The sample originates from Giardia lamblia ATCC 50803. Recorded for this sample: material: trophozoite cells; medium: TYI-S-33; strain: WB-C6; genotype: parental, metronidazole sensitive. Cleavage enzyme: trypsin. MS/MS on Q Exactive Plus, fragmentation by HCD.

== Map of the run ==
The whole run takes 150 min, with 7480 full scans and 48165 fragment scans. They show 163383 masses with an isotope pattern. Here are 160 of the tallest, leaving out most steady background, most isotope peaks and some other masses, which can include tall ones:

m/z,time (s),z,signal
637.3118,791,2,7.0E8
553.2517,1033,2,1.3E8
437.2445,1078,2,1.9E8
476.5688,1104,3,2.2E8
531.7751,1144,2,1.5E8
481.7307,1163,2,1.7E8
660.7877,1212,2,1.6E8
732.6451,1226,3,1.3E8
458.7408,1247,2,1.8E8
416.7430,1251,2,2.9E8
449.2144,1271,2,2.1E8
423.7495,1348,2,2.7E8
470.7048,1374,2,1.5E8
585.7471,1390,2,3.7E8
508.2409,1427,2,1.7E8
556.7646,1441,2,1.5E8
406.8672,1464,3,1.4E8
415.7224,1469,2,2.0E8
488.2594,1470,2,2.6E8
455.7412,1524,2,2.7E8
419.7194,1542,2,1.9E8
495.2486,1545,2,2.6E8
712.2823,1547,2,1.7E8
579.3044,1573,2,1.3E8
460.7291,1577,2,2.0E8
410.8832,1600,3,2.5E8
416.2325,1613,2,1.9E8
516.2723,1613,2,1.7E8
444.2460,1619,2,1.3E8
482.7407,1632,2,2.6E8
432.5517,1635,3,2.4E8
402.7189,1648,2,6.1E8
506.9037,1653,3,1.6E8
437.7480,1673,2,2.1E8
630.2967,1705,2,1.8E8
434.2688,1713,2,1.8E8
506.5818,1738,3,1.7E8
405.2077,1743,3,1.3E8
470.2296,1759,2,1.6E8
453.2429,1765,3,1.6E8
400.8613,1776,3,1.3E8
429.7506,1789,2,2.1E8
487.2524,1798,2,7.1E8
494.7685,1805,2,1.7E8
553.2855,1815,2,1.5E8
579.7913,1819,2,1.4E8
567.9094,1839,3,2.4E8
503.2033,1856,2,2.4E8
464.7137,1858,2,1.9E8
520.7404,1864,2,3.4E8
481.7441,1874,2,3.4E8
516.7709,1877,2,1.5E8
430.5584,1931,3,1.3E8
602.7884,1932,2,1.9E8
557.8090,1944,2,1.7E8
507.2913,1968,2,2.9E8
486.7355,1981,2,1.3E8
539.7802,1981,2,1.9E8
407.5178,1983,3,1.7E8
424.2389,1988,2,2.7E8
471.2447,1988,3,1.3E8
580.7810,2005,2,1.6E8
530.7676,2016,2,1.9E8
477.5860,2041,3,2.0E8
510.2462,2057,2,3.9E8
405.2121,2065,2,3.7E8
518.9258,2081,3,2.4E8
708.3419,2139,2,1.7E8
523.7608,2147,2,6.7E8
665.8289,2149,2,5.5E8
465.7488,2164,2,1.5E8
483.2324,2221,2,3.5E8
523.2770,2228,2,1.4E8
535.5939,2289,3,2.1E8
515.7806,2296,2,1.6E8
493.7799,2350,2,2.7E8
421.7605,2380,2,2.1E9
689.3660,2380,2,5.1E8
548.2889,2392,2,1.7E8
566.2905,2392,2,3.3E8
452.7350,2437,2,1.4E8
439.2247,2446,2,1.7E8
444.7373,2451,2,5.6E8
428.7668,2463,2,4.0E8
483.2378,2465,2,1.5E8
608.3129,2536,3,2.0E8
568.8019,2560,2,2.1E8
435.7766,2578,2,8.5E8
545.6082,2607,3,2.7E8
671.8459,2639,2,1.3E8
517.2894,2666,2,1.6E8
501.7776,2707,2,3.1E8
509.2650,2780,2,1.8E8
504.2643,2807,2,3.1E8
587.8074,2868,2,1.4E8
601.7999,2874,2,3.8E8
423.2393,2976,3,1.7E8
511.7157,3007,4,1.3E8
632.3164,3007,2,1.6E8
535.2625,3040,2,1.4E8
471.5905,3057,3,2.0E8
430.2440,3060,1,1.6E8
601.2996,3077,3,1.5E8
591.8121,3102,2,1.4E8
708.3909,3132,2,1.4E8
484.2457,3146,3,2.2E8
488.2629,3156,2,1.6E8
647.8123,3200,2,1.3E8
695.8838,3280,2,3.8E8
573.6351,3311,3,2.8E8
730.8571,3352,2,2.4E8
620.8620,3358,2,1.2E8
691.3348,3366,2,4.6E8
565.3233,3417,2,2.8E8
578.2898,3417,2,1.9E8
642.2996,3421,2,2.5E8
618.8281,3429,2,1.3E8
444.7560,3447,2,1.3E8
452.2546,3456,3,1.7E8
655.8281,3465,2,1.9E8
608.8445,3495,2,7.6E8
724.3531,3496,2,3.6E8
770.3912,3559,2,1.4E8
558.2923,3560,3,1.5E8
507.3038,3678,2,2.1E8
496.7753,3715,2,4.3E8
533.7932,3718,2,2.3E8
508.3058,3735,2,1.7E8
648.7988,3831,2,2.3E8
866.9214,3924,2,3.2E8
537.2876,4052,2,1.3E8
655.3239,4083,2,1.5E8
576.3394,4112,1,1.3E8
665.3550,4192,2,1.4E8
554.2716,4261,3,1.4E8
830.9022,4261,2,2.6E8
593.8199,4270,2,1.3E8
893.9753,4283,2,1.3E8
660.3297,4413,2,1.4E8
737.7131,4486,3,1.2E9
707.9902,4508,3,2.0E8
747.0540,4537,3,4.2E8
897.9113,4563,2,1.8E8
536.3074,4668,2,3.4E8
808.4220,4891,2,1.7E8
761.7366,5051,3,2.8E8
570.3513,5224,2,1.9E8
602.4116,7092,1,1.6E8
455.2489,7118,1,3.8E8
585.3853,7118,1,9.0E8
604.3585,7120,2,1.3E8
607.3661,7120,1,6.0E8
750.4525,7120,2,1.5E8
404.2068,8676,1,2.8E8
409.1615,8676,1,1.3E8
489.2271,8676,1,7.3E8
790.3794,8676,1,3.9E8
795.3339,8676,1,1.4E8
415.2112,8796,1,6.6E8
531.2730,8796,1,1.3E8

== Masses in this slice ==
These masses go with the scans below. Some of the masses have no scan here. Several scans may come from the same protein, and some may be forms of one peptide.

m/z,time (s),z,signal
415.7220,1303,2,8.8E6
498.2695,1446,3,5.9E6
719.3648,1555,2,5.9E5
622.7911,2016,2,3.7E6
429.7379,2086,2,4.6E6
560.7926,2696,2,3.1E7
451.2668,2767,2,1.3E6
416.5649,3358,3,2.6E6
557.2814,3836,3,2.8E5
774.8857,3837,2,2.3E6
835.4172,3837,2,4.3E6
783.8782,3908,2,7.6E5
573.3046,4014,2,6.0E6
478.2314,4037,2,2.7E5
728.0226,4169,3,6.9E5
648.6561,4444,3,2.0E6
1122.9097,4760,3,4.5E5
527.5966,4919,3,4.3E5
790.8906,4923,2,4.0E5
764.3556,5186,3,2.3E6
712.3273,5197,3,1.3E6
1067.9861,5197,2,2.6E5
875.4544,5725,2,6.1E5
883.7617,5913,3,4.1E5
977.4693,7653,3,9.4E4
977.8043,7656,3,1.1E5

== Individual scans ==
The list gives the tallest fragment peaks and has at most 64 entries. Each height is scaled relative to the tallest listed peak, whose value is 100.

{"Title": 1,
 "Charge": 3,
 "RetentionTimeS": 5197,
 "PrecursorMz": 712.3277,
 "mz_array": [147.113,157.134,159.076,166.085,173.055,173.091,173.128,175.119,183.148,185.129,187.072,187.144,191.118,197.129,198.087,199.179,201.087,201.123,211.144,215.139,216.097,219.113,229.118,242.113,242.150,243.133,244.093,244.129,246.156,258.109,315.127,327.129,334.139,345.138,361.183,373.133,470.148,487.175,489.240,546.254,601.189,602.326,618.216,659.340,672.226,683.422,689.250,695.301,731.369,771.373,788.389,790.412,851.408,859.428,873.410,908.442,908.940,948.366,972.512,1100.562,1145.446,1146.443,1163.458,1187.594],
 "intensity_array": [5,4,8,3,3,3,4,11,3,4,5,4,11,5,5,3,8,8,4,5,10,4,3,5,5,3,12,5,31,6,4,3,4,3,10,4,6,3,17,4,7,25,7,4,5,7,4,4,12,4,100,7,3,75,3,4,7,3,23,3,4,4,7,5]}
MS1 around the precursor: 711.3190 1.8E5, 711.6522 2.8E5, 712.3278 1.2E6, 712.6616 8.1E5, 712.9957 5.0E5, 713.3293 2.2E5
Peak labels:
- 788.389: y7
- 859.428: y8
- 246.156: y2
- 602.326: y5
- 972.512: y9
- 489.240: y4
- 731.369: y6
- 244.093: b3
- 175.119: y1
- 216.097: a3
- 361.183: y3
- 159.076: int SA
- 201.087: int AE
- 1163.458: b12
- 618.216: b6
- 601.189: b6-NH3
- 470.148: b5-NH3
- 258.109: int AGE
- 1187.594: y11
- 672.226: b7-NH3
- 187.072: int DA
- 215.139: int EL-CO
- 242.150: int QL
- 373.133: b4
- 157.134: int LA-CO
- 771.373: y7-NH3
- 1146.443: b12-NH3
- 185.129: int LA
- 315.127: int AEN
- 689.250: b7
- 1145.446: b12-H2O
- 345.138: a4
- 173.091: int AT
- 873.410: y17-NH3 2+
- 1100.562: y10
- 948.366: b10
- 173.055: b2
- 243.133: int EL
- 487.175: b5
Putative peptide: GDAENMATSASQLAGELQDAR
Match confidence: 0.99
Close rivals: none

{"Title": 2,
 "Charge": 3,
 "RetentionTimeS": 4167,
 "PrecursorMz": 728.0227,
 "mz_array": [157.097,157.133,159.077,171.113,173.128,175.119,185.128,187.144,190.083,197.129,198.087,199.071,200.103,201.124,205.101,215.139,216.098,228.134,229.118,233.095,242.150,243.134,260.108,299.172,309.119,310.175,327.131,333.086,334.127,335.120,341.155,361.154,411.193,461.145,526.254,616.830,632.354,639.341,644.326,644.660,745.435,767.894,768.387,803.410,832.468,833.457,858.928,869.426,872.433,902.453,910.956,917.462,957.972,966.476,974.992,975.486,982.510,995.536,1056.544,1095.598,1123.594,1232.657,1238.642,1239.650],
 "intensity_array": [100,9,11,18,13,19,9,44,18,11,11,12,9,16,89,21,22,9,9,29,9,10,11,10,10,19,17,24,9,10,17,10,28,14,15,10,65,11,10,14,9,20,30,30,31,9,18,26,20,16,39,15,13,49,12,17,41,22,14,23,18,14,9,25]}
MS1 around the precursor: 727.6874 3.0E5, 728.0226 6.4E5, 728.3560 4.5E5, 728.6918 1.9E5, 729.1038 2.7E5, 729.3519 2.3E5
Peak labels:
- 205.101: a2
- 966.476: y17-NH3 2+
- 982.510: y8
- 910.956: y16 2+
- 803.410: y14 2+
- 768.387: y6
- 233.095: b2
- 869.426: y7
- 1095.598: y9
- 767.894: y13 2+
- 310.175: y2
- 858.928: y15-NH3 2+
- 975.486: y17 2+ iso1
- 902.453: y16-NH3 2+
- 526.254: y4
- 1232.657: y10
- 974.992: y17 2+
- 639.341: y5
- 361.154: b3
- 616.830: y10 2+
Putative peptide: TMQSQASSQHLLTELDTYK isolated at M+1
Match confidence: 0.99
Close rivals: none

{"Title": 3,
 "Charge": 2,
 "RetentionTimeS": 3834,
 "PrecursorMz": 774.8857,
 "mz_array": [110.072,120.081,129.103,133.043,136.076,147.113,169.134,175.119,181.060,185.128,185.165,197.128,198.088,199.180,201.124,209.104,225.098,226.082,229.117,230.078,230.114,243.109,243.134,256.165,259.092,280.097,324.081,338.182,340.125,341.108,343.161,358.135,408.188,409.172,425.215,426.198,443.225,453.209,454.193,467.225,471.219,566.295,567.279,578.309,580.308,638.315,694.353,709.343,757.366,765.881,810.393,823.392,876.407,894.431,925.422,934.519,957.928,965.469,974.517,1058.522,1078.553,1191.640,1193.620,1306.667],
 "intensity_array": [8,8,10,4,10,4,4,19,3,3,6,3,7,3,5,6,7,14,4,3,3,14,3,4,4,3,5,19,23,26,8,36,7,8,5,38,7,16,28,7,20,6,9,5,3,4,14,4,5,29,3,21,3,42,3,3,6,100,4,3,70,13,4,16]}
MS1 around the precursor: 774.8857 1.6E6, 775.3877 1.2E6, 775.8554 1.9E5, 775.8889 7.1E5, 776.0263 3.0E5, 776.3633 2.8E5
Peak labels:
- 965.469: y8
- 1078.553: y9
- 894.431: y7
- 358.135: b3
- 765.881: precursor-H2O 2+
- 454.193: b4-NH3
- 341.108: b3-NH3
- 340.125: b3-H2O
- 823.392: y6
- 471.219: b4
- 338.182: y2
- 175.119: y1
- 453.209: b4-H2O
- 1306.667: y11
- 226.082: b2-NH3
- 243.109: b2
- 694.353: y5
- 1191.640: y10
- 136.076: imm Y
- 567.279: b5-NH3
- 343.161: int NDI
- 467.225: y3
- 225.098: b2-H2O
- 443.225: a4
- 566.295: b5-H2O
- 201.124: int DI-CO
- 256.165: int IAA
- 638.315: b6-NH3
- 229.117: int DI
- 243.134: int IE
- 230.078: int ND
- 580.308: y4
- 185.128: int IA
Putative peptide: QNDIIAAENIEYR
Match confidence: 0.99
Close rivals: none

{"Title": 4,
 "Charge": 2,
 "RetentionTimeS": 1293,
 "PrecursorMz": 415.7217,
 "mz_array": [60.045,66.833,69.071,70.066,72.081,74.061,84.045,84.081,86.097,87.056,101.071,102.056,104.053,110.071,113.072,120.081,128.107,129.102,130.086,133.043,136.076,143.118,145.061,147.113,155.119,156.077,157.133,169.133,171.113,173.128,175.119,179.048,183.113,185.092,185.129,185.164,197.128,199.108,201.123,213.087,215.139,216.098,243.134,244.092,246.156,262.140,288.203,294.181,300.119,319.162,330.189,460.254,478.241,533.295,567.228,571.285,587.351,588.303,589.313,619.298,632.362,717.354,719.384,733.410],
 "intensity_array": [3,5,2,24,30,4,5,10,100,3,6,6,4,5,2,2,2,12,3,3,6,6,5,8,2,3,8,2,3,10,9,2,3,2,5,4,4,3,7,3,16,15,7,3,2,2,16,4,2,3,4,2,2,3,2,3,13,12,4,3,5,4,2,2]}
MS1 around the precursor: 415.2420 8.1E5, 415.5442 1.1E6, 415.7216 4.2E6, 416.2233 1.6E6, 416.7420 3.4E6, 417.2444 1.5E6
Peak labels:
- 86.097: imm L/I
- 288.203: y2
- 215.139: a2
- 175.119: y1
- 243.134: b2
- 102.056: imm E
- 84.045: imm E-H2O
- 717.354: y6
- 87.056: imm N
- 571.285: y5-NH3
Putative peptide: LENADLR
Match confidence: 0.95
Close rivals: none

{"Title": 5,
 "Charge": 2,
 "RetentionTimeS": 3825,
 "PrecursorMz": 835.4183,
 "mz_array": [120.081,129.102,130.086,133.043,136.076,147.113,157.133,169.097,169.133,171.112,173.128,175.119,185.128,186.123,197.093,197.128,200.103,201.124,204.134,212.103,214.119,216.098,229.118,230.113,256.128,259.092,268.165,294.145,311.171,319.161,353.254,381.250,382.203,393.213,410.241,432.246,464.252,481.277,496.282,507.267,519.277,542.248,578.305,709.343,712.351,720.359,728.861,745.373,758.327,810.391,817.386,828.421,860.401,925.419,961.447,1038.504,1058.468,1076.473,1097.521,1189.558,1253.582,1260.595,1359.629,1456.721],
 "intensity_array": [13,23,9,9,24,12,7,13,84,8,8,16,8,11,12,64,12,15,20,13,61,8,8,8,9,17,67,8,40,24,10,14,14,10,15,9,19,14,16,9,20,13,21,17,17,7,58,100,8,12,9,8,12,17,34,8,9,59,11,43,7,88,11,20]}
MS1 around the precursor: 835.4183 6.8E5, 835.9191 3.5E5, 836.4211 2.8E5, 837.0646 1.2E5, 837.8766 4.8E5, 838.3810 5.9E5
Peak labels:
- 745.373: y7
- 1260.595: y12
- 169.133: int PV-CO
- 268.165: int PVA
- 197.128: int PV
- 214.119: b2
- 1076.473: y10
- 728.861: y14 2+
- 1189.558: y11
- 311.171: b3
- 961.447: y9
- 319.161: y3
- 129.102: y1-H2O
- 204.134: y2
- 519.277: y5
- 1456.721: y14
- 464.252: b5-NH3
- 201.124: int SI
- 410.241: b4
- 381.250: int PVAL
- 481.277: b5
- 542.248: int PESID
- 212.103: int NP
- 147.113: y1
- 197.093: b2-NH3
- 860.401: y8
- 186.123: a2
- 393.213: b4-NH3
- 1058.468: y10-H2O
- 130.086: y1-NH3
- 432.246: y4
- 173.128: int SI-CO
- 229.118: int LD
- 185.128: int AL
- 171.112: int VA
- 294.145: b3-NH3
- 157.133: int AL-CO
Putative peptide: VNPVALDTDPESIDGK
Match confidence: 0.99
Close rivals: none

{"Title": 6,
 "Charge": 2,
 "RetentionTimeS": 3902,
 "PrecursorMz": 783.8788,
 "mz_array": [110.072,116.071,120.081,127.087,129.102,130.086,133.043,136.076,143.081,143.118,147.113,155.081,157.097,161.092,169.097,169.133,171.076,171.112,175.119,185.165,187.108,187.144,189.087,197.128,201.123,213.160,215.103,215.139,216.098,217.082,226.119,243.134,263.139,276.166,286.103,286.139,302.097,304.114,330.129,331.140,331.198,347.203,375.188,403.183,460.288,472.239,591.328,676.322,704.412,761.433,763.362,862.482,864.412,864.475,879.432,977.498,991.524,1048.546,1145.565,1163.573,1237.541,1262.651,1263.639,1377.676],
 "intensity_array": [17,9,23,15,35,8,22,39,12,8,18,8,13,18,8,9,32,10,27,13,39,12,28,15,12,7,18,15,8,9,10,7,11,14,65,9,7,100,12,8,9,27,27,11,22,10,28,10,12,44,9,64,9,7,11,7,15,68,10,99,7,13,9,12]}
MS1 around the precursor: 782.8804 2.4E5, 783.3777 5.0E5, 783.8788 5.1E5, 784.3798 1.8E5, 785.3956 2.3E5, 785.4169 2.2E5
Peak labels:
- 304.114: b3
- 1163.573: y11
- 1048.546: y10
- 286.103: b3-H2O
- 862.482: y8
- 761.433: y7
- 187.108: int DV-CO
- 171.076: b2-H2O
- 591.328: y5
- 189.087: b2
- 175.119: y1
- 347.203: y3
- 375.188: a4
- 460.288: y4
- 161.092: a2
- 215.103: int DV
- 991.524: y9
- 276.166: y2
- 1262.651: y12
- 330.129: int DVD
- 1377.676: y13
- 704.412: y6
- 403.183: b4
- 1145.565: y11-H2O
- 171.112: int GL
- 217.082: int TD
- 143.118: int GL-CO
- 302.097: int DGE
Putative peptide: STDVDGETGLMLATR isolated at M+1
Match confidence: 0.99
Close rivals: none

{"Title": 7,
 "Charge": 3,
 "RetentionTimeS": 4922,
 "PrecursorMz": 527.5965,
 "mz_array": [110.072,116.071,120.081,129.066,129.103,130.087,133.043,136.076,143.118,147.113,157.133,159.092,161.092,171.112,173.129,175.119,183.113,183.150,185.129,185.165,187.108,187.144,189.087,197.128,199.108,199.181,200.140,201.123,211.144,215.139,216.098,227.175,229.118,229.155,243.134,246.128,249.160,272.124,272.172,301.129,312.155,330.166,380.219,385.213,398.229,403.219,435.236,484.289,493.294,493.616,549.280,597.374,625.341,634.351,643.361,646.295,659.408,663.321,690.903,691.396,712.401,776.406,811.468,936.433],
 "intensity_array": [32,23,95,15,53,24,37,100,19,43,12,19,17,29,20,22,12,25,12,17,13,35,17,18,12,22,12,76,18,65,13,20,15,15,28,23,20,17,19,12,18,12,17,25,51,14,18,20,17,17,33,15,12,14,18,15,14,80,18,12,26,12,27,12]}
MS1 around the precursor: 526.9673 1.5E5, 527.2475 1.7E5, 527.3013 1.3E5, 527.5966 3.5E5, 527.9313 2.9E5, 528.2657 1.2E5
Peak labels:
- 136.076: imm Y
- 663.321: y5
- 133.043: imm C(cam)
- 549.280: y4
- 116.071: y1
- 272.172: y2
- 435.236: y3
- 189.087: b2
- 161.092: a2
- 272.124: b3-H2O
- 646.295: y5-NH3
- 403.219: b4
- 936.433: y7
- 776.406: y6
Putative peptide: TSTILEC(cam)INNYRP
Match confidence: 0.99
Close rivals: none

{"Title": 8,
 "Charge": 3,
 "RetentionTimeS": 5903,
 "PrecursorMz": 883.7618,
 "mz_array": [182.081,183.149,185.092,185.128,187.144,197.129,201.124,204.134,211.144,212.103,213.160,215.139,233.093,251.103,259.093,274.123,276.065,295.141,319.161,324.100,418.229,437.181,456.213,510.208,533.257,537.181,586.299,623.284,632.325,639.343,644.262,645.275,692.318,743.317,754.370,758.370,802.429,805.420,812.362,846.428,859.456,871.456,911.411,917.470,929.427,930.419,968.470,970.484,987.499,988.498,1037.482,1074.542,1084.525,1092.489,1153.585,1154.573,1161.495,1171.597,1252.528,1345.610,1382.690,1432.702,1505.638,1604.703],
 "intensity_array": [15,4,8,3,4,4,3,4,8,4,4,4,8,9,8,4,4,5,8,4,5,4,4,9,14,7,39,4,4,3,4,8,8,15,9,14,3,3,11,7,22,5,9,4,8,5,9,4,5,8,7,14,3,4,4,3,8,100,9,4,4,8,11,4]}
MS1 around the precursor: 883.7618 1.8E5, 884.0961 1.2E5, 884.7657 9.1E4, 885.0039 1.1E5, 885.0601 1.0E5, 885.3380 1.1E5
Peak labels:
- 1171.597: y12
- 586.299: y12 2+
- 859.456: y9
- 743.317: b8
- 1074.542: y11
- 533.257: y5
- 911.411: b10-H2O
- 1252.528: b12
- 185.092: int PS
- 259.093: int EE
- 319.161: y3
- 211.144: int LP
- 929.427: b10
- 418.229: y4
- 987.499: y10
- 1153.585: y12-H2O
- 274.123: int C(cam)L
- 324.100: int YC(cam)
- 204.134: y2
- 970.484: y10-NH3
- 632.325: y6
- 644.262: b7
- 183.149: int LP-CO
- 1092.489: b11
- 213.160: int LV
- 802.429: y8
- 1154.573: y12-NH3
Putative peptide: AAEEGDAVSVYC(cam)LLPSQGGLVDVDGK
Match confidence: 0.99
Close rivals: none

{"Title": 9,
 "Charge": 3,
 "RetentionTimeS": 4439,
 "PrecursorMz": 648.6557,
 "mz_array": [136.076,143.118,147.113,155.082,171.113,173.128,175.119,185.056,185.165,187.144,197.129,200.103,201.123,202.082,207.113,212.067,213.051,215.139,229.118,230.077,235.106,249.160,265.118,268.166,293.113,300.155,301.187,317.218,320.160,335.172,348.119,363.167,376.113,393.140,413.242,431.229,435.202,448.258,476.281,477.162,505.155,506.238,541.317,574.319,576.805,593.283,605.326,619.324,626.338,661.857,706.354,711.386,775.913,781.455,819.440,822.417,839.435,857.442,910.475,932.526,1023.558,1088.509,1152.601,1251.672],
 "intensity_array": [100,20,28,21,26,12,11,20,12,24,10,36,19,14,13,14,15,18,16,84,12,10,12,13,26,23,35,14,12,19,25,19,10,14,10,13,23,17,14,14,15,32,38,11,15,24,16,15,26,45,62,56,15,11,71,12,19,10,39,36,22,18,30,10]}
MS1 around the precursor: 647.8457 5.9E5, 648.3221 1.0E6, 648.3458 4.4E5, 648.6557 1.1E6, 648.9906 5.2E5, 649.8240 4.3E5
Peak labels:
- 136.076: imm Y
- 230.077: b2
- 661.857: y12 2+
- 910.475: y8
- 200.103: int AQ
- 1152.601: y10
- 147.113: y1
- 171.113: int VA
- 293.113: int YE
- 626.338: y11 2+
- 300.155: int EVA
- 1023.558: y9
- 143.118: int VA-CO
- 839.435: y7
- 201.123: int EV-CO
- 229.118: int EV
- 775.913: y14 2+
- 213.051: b2-NH3
- 505.155: b4-NH3
- 576.805: y10 2+
- 202.082: a2
- 212.067: b2-H2O
- 317.218: y3
- 393.140: b3
- 265.118: int YE-CO
- 822.417: y7-NH3
- 574.319: y5
- 1251.672: y11
- 857.442: y15 2+
- 413.242: int AVEL
- 376.113: b3-NH3
Putative peptide: DNYEVAVELAQHEQGLK isolated at M+1
Match confidence: 0.99
Close rivals: none

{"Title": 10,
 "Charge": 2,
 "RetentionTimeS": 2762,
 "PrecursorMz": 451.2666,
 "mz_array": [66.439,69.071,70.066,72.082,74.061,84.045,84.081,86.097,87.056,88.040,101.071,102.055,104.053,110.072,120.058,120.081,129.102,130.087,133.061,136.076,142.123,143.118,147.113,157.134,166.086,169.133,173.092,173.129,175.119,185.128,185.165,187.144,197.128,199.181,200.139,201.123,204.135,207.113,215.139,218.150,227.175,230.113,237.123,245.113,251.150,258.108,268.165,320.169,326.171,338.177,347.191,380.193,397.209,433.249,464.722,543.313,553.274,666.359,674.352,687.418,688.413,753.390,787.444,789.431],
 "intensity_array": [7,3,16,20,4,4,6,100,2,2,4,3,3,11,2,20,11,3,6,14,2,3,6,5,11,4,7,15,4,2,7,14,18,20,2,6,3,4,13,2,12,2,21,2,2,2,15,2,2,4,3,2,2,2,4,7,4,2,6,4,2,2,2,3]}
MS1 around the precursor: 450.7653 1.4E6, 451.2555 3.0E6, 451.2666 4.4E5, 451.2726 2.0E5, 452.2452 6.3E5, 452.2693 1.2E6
Peak labels:
- 86.097: imm L/I
- 72.082: imm V
- 199.181: a2
- 197.128: int PV
- 70.066: imm P
- 227.175: b2
- 129.102: y1-H2O
- 543.313: y5
- 84.081: imm K-NH3
- 674.352: y6
- 201.123: y2-NH3
- 147.113: y1
- 169.133: int PV-CO
- 84.045: imm E-H2O
- 104.053: imm M
- 130.087: y1-NH3
- 102.055: imm E
- 347.191: y3
- 218.150: y2
- 200.139: y2-H2O
- 787.444: y7
- 397.209: int PVEA
- 326.171: int PVE
Putative peptide: ILMPVEAK isolated at M+1
Match confidence: 0.90
Close rivals: none

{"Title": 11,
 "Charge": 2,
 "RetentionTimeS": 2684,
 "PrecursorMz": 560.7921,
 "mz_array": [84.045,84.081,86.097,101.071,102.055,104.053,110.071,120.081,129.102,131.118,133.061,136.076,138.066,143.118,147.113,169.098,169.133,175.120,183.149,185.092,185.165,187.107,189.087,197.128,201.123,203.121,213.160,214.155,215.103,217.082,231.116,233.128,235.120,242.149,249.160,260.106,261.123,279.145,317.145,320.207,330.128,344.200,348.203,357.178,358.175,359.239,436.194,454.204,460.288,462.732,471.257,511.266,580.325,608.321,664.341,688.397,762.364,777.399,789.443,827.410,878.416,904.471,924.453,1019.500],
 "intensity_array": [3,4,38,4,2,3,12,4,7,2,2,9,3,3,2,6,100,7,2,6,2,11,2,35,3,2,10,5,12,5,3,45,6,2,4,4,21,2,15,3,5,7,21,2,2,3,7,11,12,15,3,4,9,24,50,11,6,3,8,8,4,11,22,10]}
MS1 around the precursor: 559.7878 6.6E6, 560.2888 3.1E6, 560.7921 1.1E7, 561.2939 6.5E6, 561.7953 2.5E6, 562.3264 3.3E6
Peak labels:
- 86.097: imm L/I
- 215.103: b2
- 460.288: y4
- 904.471: y8
- 187.107: a2
- 688.397: y6
- 1019.500: y9
- 789.443: y7
- 175.120: y1
- 330.128: b3
- 84.045: imm E-H2O
- 359.239: y3
- 102.055: imm E
Putative peptide: VDDTEVTALR isolated at M+2
Match confidence: 0.90
Close rivals: none

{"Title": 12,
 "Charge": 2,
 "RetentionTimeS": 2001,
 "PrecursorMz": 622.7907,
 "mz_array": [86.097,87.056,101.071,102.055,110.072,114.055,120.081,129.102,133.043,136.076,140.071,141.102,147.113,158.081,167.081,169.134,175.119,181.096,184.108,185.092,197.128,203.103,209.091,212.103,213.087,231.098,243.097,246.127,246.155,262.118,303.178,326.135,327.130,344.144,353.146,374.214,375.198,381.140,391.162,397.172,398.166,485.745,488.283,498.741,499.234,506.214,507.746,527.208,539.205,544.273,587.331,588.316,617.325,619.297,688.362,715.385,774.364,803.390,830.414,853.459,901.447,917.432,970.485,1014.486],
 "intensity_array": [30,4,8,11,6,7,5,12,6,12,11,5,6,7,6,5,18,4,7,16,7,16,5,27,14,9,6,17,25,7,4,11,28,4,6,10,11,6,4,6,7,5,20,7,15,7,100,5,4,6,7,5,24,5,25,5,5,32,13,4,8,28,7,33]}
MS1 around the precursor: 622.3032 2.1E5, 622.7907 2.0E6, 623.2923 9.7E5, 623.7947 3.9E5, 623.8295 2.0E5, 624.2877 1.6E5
Peak labels:
- 507.746: y9 2+
- 1014.486: y9
- 803.390: y7
- 86.097: imm L/I
- 327.130: int PND
- 917.432: y8
- 212.103: int PN
- 246.155: y2
- 688.362: y6
- 617.325: y5
- 488.283: y4
- 175.119: y1
- 203.103: a2
- 499.234: y9-NH3 2+
- 213.087: b2-H2O
- 375.198: y3
- 102.055: a1
- 231.098: b2
- 398.166: int PNDA
- 498.741: y9-H2O 2+
- 184.108: int PN-CO
- 527.208: int PNDAE
- 87.056: imm N
- 539.205: b5-H2O
Putative peptide: ETPNDAELEAR
Match confidence: 0.99
Close rivals: none

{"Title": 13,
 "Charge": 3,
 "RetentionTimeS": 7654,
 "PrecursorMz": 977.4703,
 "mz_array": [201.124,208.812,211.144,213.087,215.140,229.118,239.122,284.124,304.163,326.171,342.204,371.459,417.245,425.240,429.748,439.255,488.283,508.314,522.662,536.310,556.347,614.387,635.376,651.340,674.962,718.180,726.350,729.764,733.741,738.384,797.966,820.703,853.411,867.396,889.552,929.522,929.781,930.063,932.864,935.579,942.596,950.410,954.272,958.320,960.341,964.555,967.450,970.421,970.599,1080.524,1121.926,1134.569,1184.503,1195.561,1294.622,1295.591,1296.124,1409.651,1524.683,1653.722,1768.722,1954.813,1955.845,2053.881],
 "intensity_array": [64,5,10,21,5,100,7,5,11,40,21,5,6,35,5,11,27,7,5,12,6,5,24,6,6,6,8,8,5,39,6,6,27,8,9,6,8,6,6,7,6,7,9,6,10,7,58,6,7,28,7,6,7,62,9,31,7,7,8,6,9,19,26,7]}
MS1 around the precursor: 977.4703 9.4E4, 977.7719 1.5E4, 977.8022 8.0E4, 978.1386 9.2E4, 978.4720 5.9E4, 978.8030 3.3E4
Peak labels:
- 229.118: b2
- 201.124: a2
- 1195.561: y10
- 967.450: y8
- 326.171: y5 2+
- 738.384: y6
- 425.240: int PDIV
- 1080.524: y9
- 853.411: y7
- 488.283: y4
- 635.376: int PIPDIV
- 342.204: b3
- 213.087: int PD
- 1954.813: y16
- 536.310: int PIPDI
- 304.163: y2
- 439.255: b4
- 211.144: int IP
- 1768.722: y15
- 1294.622: y11
- 726.350: int PDIVWD
- 1524.683: y13
- 1409.651: y12
- 2053.881: y17
- 950.410: y8-NH3
- 417.245: y3
- 1653.722: y14
- 651.340: y5
Putative peptide: DLIPIPDIVWDEDDVDLNDSYALER
Match confidence: 0.99
Close rivals: none

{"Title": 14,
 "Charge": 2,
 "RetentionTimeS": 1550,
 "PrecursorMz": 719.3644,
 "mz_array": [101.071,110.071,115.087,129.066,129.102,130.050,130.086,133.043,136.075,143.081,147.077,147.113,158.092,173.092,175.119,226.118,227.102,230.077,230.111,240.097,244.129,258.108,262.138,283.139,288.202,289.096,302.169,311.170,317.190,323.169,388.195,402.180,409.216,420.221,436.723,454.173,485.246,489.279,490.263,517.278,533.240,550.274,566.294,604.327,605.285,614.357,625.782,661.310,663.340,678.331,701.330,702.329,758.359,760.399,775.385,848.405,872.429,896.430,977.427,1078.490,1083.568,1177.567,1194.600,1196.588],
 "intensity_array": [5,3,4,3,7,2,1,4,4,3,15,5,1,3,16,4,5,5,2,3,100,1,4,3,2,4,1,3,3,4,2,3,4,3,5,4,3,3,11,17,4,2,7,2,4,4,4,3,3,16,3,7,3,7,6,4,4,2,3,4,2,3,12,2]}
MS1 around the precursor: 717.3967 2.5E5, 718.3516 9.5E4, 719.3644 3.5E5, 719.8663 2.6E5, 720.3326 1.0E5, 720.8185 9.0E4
Peak labels:
- 244.129: y2
- 517.278: int PPPPQ
- 678.331: b6
- 147.077: y1
- 1194.600: b11
- 566.294: y5
- 760.399: y7
- 775.385: b7
- 436.723: b8 2+
- 227.102: y2-NH3
- 101.071: imm Q
- 323.169: int QPP
- 872.429: b8
- 226.118: y2-H2O
- 110.071: imm H
- 485.246: b9 2+
- 661.310: b6-NH3
- 420.221: int QPPP
- 129.066: y1-H2O
- 758.359: b7-NH3
- 663.340: y6
- 1177.567: b11-NH3
- 550.274: b5
- 130.050: y1-NH3
- 388.195: b7 2+
- 158.092: a2
Putative peptide: NALHNQPPPPQPQ
Match confidence: 0.99
Close rivals: none

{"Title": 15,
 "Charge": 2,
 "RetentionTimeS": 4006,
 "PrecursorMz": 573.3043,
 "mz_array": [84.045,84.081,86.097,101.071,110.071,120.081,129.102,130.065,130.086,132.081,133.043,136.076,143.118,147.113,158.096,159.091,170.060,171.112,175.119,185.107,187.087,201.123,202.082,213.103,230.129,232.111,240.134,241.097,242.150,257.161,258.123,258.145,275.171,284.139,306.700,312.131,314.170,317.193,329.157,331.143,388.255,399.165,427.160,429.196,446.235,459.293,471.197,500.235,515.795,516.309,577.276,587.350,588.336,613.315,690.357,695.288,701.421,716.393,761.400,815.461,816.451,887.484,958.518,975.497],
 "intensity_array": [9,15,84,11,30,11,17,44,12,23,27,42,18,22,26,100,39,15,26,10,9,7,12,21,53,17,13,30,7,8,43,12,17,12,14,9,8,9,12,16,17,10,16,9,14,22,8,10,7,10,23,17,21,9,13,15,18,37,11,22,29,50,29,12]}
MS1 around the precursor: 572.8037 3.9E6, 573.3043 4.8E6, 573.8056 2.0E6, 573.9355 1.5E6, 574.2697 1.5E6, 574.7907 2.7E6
Peak labels:
- 86.097: imm L/I
- 716.393: y6
- 133.043: imm C(cam)
- 175.119: y1
- 815.461: y7
- 143.118: a2
- 587.350: y5
- 331.143: b3
- 171.112: b2
- 975.497: y8
- 516.309: y4
- 84.045: imm E-H2O
Putative peptide: VAC(cam)VEALLDR
Match confidence: 0.95
Close rivals: none
Probably mixed in: WAADLEALQK (2+), giving y1 147.113, b2 258.123, y2 275.171, y3 388.255, y4 459.293, y5 588.336, y6 701.421, y8 887.484, y9 958.518

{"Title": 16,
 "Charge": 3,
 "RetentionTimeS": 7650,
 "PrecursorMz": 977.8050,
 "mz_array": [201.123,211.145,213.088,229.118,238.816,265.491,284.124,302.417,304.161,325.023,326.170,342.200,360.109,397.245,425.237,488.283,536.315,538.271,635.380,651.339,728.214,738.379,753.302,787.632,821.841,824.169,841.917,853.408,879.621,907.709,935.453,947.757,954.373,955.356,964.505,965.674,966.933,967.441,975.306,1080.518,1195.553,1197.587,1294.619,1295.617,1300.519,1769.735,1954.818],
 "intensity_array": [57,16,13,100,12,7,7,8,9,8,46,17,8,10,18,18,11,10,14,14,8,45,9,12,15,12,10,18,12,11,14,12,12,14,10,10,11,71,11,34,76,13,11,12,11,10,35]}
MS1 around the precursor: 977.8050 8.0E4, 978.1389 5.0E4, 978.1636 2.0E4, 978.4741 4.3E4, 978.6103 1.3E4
Peak labels:
- 229.118: b2
- 1195.553: y10
- 967.441: y8
- 201.123: a2
- 326.170: y5 2+
- 738.379: y6
- 1954.818: y16
- 1080.518: y9
- 425.237: int PDIV
- 853.408: y7
- 488.283: y4
- 342.200: b3
- 211.145: int IP
- 651.339: y5
- 213.088: int PD
- 1295.617: y11 iso1
- 1294.619: y11
- 304.161: y2
Putative peptide: DLIPIPDIVWDEDDVDLNDSYALER isolated at M+1
Match confidence: 0.99
Close rivals: none

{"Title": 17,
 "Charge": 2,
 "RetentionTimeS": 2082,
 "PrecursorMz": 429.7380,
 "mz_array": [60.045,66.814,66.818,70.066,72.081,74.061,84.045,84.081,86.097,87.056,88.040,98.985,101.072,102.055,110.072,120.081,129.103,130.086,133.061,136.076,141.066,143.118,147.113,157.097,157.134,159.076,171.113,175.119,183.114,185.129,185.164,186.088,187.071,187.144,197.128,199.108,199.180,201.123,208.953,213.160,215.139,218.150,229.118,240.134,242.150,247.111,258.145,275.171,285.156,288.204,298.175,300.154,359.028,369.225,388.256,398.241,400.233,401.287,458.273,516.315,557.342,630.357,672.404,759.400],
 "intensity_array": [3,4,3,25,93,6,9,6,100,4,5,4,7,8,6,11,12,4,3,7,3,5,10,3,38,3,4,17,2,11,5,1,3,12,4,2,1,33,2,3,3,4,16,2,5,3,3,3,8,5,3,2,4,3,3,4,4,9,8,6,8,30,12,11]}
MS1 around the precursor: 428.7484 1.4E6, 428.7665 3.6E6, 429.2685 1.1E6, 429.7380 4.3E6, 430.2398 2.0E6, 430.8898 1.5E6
Peak labels:
- 86.097: imm L/I
- 72.081: imm V
- 201.123: a2
- 630.357: y5
- 175.119: y1
- 229.118: b2
- 759.400: y6
- 84.045: imm E-H2O
- 401.287: y3
- 102.055: imm E
- 516.315: y4
- 288.204: y2
- 88.040: imm D
- 87.056: imm N
Putative peptide: VENDLLR
Match confidence: 0.99
Close rivals: none

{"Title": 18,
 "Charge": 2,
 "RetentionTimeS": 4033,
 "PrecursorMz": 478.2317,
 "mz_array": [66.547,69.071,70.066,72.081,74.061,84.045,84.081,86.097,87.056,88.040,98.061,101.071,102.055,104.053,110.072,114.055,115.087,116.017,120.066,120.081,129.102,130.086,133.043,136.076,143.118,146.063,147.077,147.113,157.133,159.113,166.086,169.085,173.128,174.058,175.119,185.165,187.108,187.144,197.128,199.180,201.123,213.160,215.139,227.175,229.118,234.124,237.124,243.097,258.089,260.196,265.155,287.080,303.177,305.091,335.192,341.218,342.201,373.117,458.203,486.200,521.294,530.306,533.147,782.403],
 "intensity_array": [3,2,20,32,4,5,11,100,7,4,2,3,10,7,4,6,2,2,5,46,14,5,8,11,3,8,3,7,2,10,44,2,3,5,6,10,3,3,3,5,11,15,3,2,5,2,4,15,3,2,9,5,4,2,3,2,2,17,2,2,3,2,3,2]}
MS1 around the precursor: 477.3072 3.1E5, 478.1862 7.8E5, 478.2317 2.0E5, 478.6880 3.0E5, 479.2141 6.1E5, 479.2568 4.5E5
Peak labels:
- 120.081: imm F
- 72.081: imm V
- 129.102: y1-H2O
- 84.081: imm K-NH3
- 146.063: a1
- 87.056: imm N
- 147.113: y1
- 104.053: imm M
- 174.058: b1
- 130.086: y1-NH3
- 74.061: imm T
- 521.294: y5
- 335.192: y3
- 782.403: y7
Putative peptide: (ac)-MNFSVSTK
Match confidence: 0.95
Close rivals: none

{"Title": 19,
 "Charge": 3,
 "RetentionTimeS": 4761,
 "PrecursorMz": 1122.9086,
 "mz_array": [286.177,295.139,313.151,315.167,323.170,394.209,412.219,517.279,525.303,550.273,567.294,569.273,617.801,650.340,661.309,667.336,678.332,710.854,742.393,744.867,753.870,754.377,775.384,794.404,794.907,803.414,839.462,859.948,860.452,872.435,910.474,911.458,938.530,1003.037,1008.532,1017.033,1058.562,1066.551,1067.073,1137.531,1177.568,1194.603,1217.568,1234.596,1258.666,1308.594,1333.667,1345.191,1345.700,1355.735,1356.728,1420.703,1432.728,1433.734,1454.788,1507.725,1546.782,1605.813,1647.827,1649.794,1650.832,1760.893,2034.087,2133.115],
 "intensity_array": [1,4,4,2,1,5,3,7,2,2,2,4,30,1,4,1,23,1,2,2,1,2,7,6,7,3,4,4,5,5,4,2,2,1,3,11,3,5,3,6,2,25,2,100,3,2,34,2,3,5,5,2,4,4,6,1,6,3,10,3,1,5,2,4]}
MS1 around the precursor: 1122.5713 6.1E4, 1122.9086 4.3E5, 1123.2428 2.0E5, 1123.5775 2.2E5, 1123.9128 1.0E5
Peak labels:
- 1234.596: y10
- 1333.667: y11
- 617.801: y10 2+
- 1194.603: b11
- 678.332: b6
- 1017.033: b19 2+
- 1647.827: y14
- 775.384: b7
- 517.279: int PPPPQ
- 794.907: b15-NH3 2+
- 1137.531: y9
- 794.404: b15-H2O 2+
- 1546.782: y13
- 860.452: b16 2+ iso1
- 872.435: b8
- 1760.893: y15
- 1066.551: b10
- 295.139: int PQS-H2O
- 859.948: b16 2+
- 910.474: b17 2+
- 661.309: b6-NH3
- 313.151: int PQS
- 1433.734: y12 iso1
- 1432.728: y12
- 569.273: y9 2+
- 412.219: int PQSV
- 803.414: b15 2+
- 1605.813: b15
- 1008.532: b19-NH3 2+
- 1217.568: y10-NH3
- 911.458: y7
- 744.867: b14-H2O 2+
- 525.303: int PQSVI
- 754.377: b14 2+ iso1
- 315.167: int QSV
- 550.273: b5
- 1177.568: b11-NH3
- 650.340: a6
- 753.870: b14 2+
- 323.170: int QPP
- 667.336: y11 2+
Putative peptide: NALHNQPPPPQPQSVITNVVPPETTYELER isolated at M+1
Match confidence: 0.98
Close rivals: none

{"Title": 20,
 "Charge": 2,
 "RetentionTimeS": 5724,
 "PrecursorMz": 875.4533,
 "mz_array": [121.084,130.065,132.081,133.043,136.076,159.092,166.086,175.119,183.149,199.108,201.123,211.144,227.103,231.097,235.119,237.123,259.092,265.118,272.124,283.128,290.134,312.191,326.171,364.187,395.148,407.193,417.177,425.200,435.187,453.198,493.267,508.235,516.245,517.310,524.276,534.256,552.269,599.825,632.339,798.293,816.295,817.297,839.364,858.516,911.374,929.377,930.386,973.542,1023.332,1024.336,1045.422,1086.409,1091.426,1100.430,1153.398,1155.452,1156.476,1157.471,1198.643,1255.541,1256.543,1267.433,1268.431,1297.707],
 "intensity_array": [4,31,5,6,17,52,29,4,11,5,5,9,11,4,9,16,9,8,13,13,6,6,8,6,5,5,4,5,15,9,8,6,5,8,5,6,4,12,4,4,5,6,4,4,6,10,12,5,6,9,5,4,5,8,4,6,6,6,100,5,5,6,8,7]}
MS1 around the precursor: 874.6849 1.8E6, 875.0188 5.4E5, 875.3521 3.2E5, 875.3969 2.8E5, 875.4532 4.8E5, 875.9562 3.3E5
Peak labels:
- 1198.643: y10
- 136.076: imm Y
- 435.187: b4-H2O
- 272.124: b3-H2O
- 599.825: y10 2+
- 453.198: b4
- 517.310: y4
- 1297.707: y11
- 534.256: b5-H2O
- 364.187: int TYV
- 290.134: b3
- 425.200: a4
- 973.542: y8
- 524.276: a5
- 632.339: y5
- 552.269: b5
- 175.119: y1
- 858.516: y7
Putative peptide: TSTYVPQDLIDQLTR
Match confidence: 0.99
Close rivals: none

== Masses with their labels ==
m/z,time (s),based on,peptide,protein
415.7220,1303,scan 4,LENADLR,Ankyrin repeat protein 1 (A0A644F3V6)
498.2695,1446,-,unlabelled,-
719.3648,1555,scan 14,NALHNQPPPPQPQ,Ankyrin repeat protein 1 (A0A644F3V6)
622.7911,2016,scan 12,ETPNDAELEAR,Ankyrin repeat protein 1 (A0A644F3V6)
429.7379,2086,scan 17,VENDLLR,Ankyrin repeat protein 1 (A0A644F3V6)
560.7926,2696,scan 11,VDDTEVTALR isolated at M+2,Ankyrin repeat protein 1 (A0A644F3V6)
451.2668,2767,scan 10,ILMPVEAK isolated at M+1,Ankyrin repeat protein 1 (A0A644F3V6)
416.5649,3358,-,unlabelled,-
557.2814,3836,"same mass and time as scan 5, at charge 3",VNPVALDTDPESIDGK,Ankyrin repeat protein 1 (A0A644F3V6)
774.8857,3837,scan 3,QNDIIAAENIEYR,Ankyrin repeat protein 1 (A0A644F3V6)
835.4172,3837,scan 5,VNPVALDTDPESIDGK,Ankyrin repeat protein 1 (A0A644F3V6)
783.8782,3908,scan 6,STDVDGETGLMLATR isolated at M+1,Ankyrin repeat protein 1 (A0A644F3V6)
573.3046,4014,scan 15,VAC(cam)VEALLDR,Ankyrin repeat protein 1 (A0A644F3V6)
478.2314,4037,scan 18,(ac)-MNFSVSTK,Ankyrin repeat protein 1 (A0A644F3V6)
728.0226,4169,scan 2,TMQSQASSQHLLTELDTYK isolated at M+1,Ankyrin repeat protein 1 (A0A644F3V6)
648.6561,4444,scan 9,DNYEVAVELAQHEQGLK isolated at M+1,Ankyrin repeat protein 1 (A0A644F3V6)
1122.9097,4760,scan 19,NALHNQPPPPQPQSVITNVVPPETTYELER isolated at M+1,Ankyrin repeat protein 1 (A0A644F3V6)
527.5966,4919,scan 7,TSTILEC(cam)INNYRP,Ankyrin repeat protein 1 (A0A644F3V6)
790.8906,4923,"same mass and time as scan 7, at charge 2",TSTILEC(cam)INNYRP,Ankyrin repeat protein 1 (A0A644F3V6)
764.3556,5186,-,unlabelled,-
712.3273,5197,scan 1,GDAENMATSASQLAGELQDAR,Ankyrin repeat protein 1 (A0A644F3V6)
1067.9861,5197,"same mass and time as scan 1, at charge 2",GDAENMATSASQLAGELQDAR,Ankyrin repeat protein 1 (A0A644F3V6)
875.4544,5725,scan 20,TSTYVPQDLIDQLTR,Ankyrin repeat protein 1 (A0A644F3V6)
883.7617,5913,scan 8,AAEEGDAVSVYC(cam)LLPSQGGLVDVDGK,Ankyrin repeat protein 1 (A0A644F3V6)
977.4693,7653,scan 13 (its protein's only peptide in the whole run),DLIPIPDIVWDEDDVDLNDSYALER,Uncharacterized protein (A8BJ80) (rests on one peptide)
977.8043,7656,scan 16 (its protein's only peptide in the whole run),DLIPIPDIVWDEDDVDLNDSYALER isolated at M+1,Uncharacterized protein (A8BJ80) (rests on one peptide)

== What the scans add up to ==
- Scans 1, 2, 3, 4, 5, 6, 7, 8, 9, 10, 11, 12, 14, 15, 17, 18, 19 and 20: 18 peptides of Ankyrin repeat protein 1 (GL50803_0017097, A0A644F3V6). These scans cover residues 1-8, 33-47, 56-63, 252-262, 327-336, 379-399, 509-515, 522-537, 546-552, 588-615, 781-810, 837-855, 978-994, 1258-1283, 1362-1371 and 1426-1438 of its 1438 residues.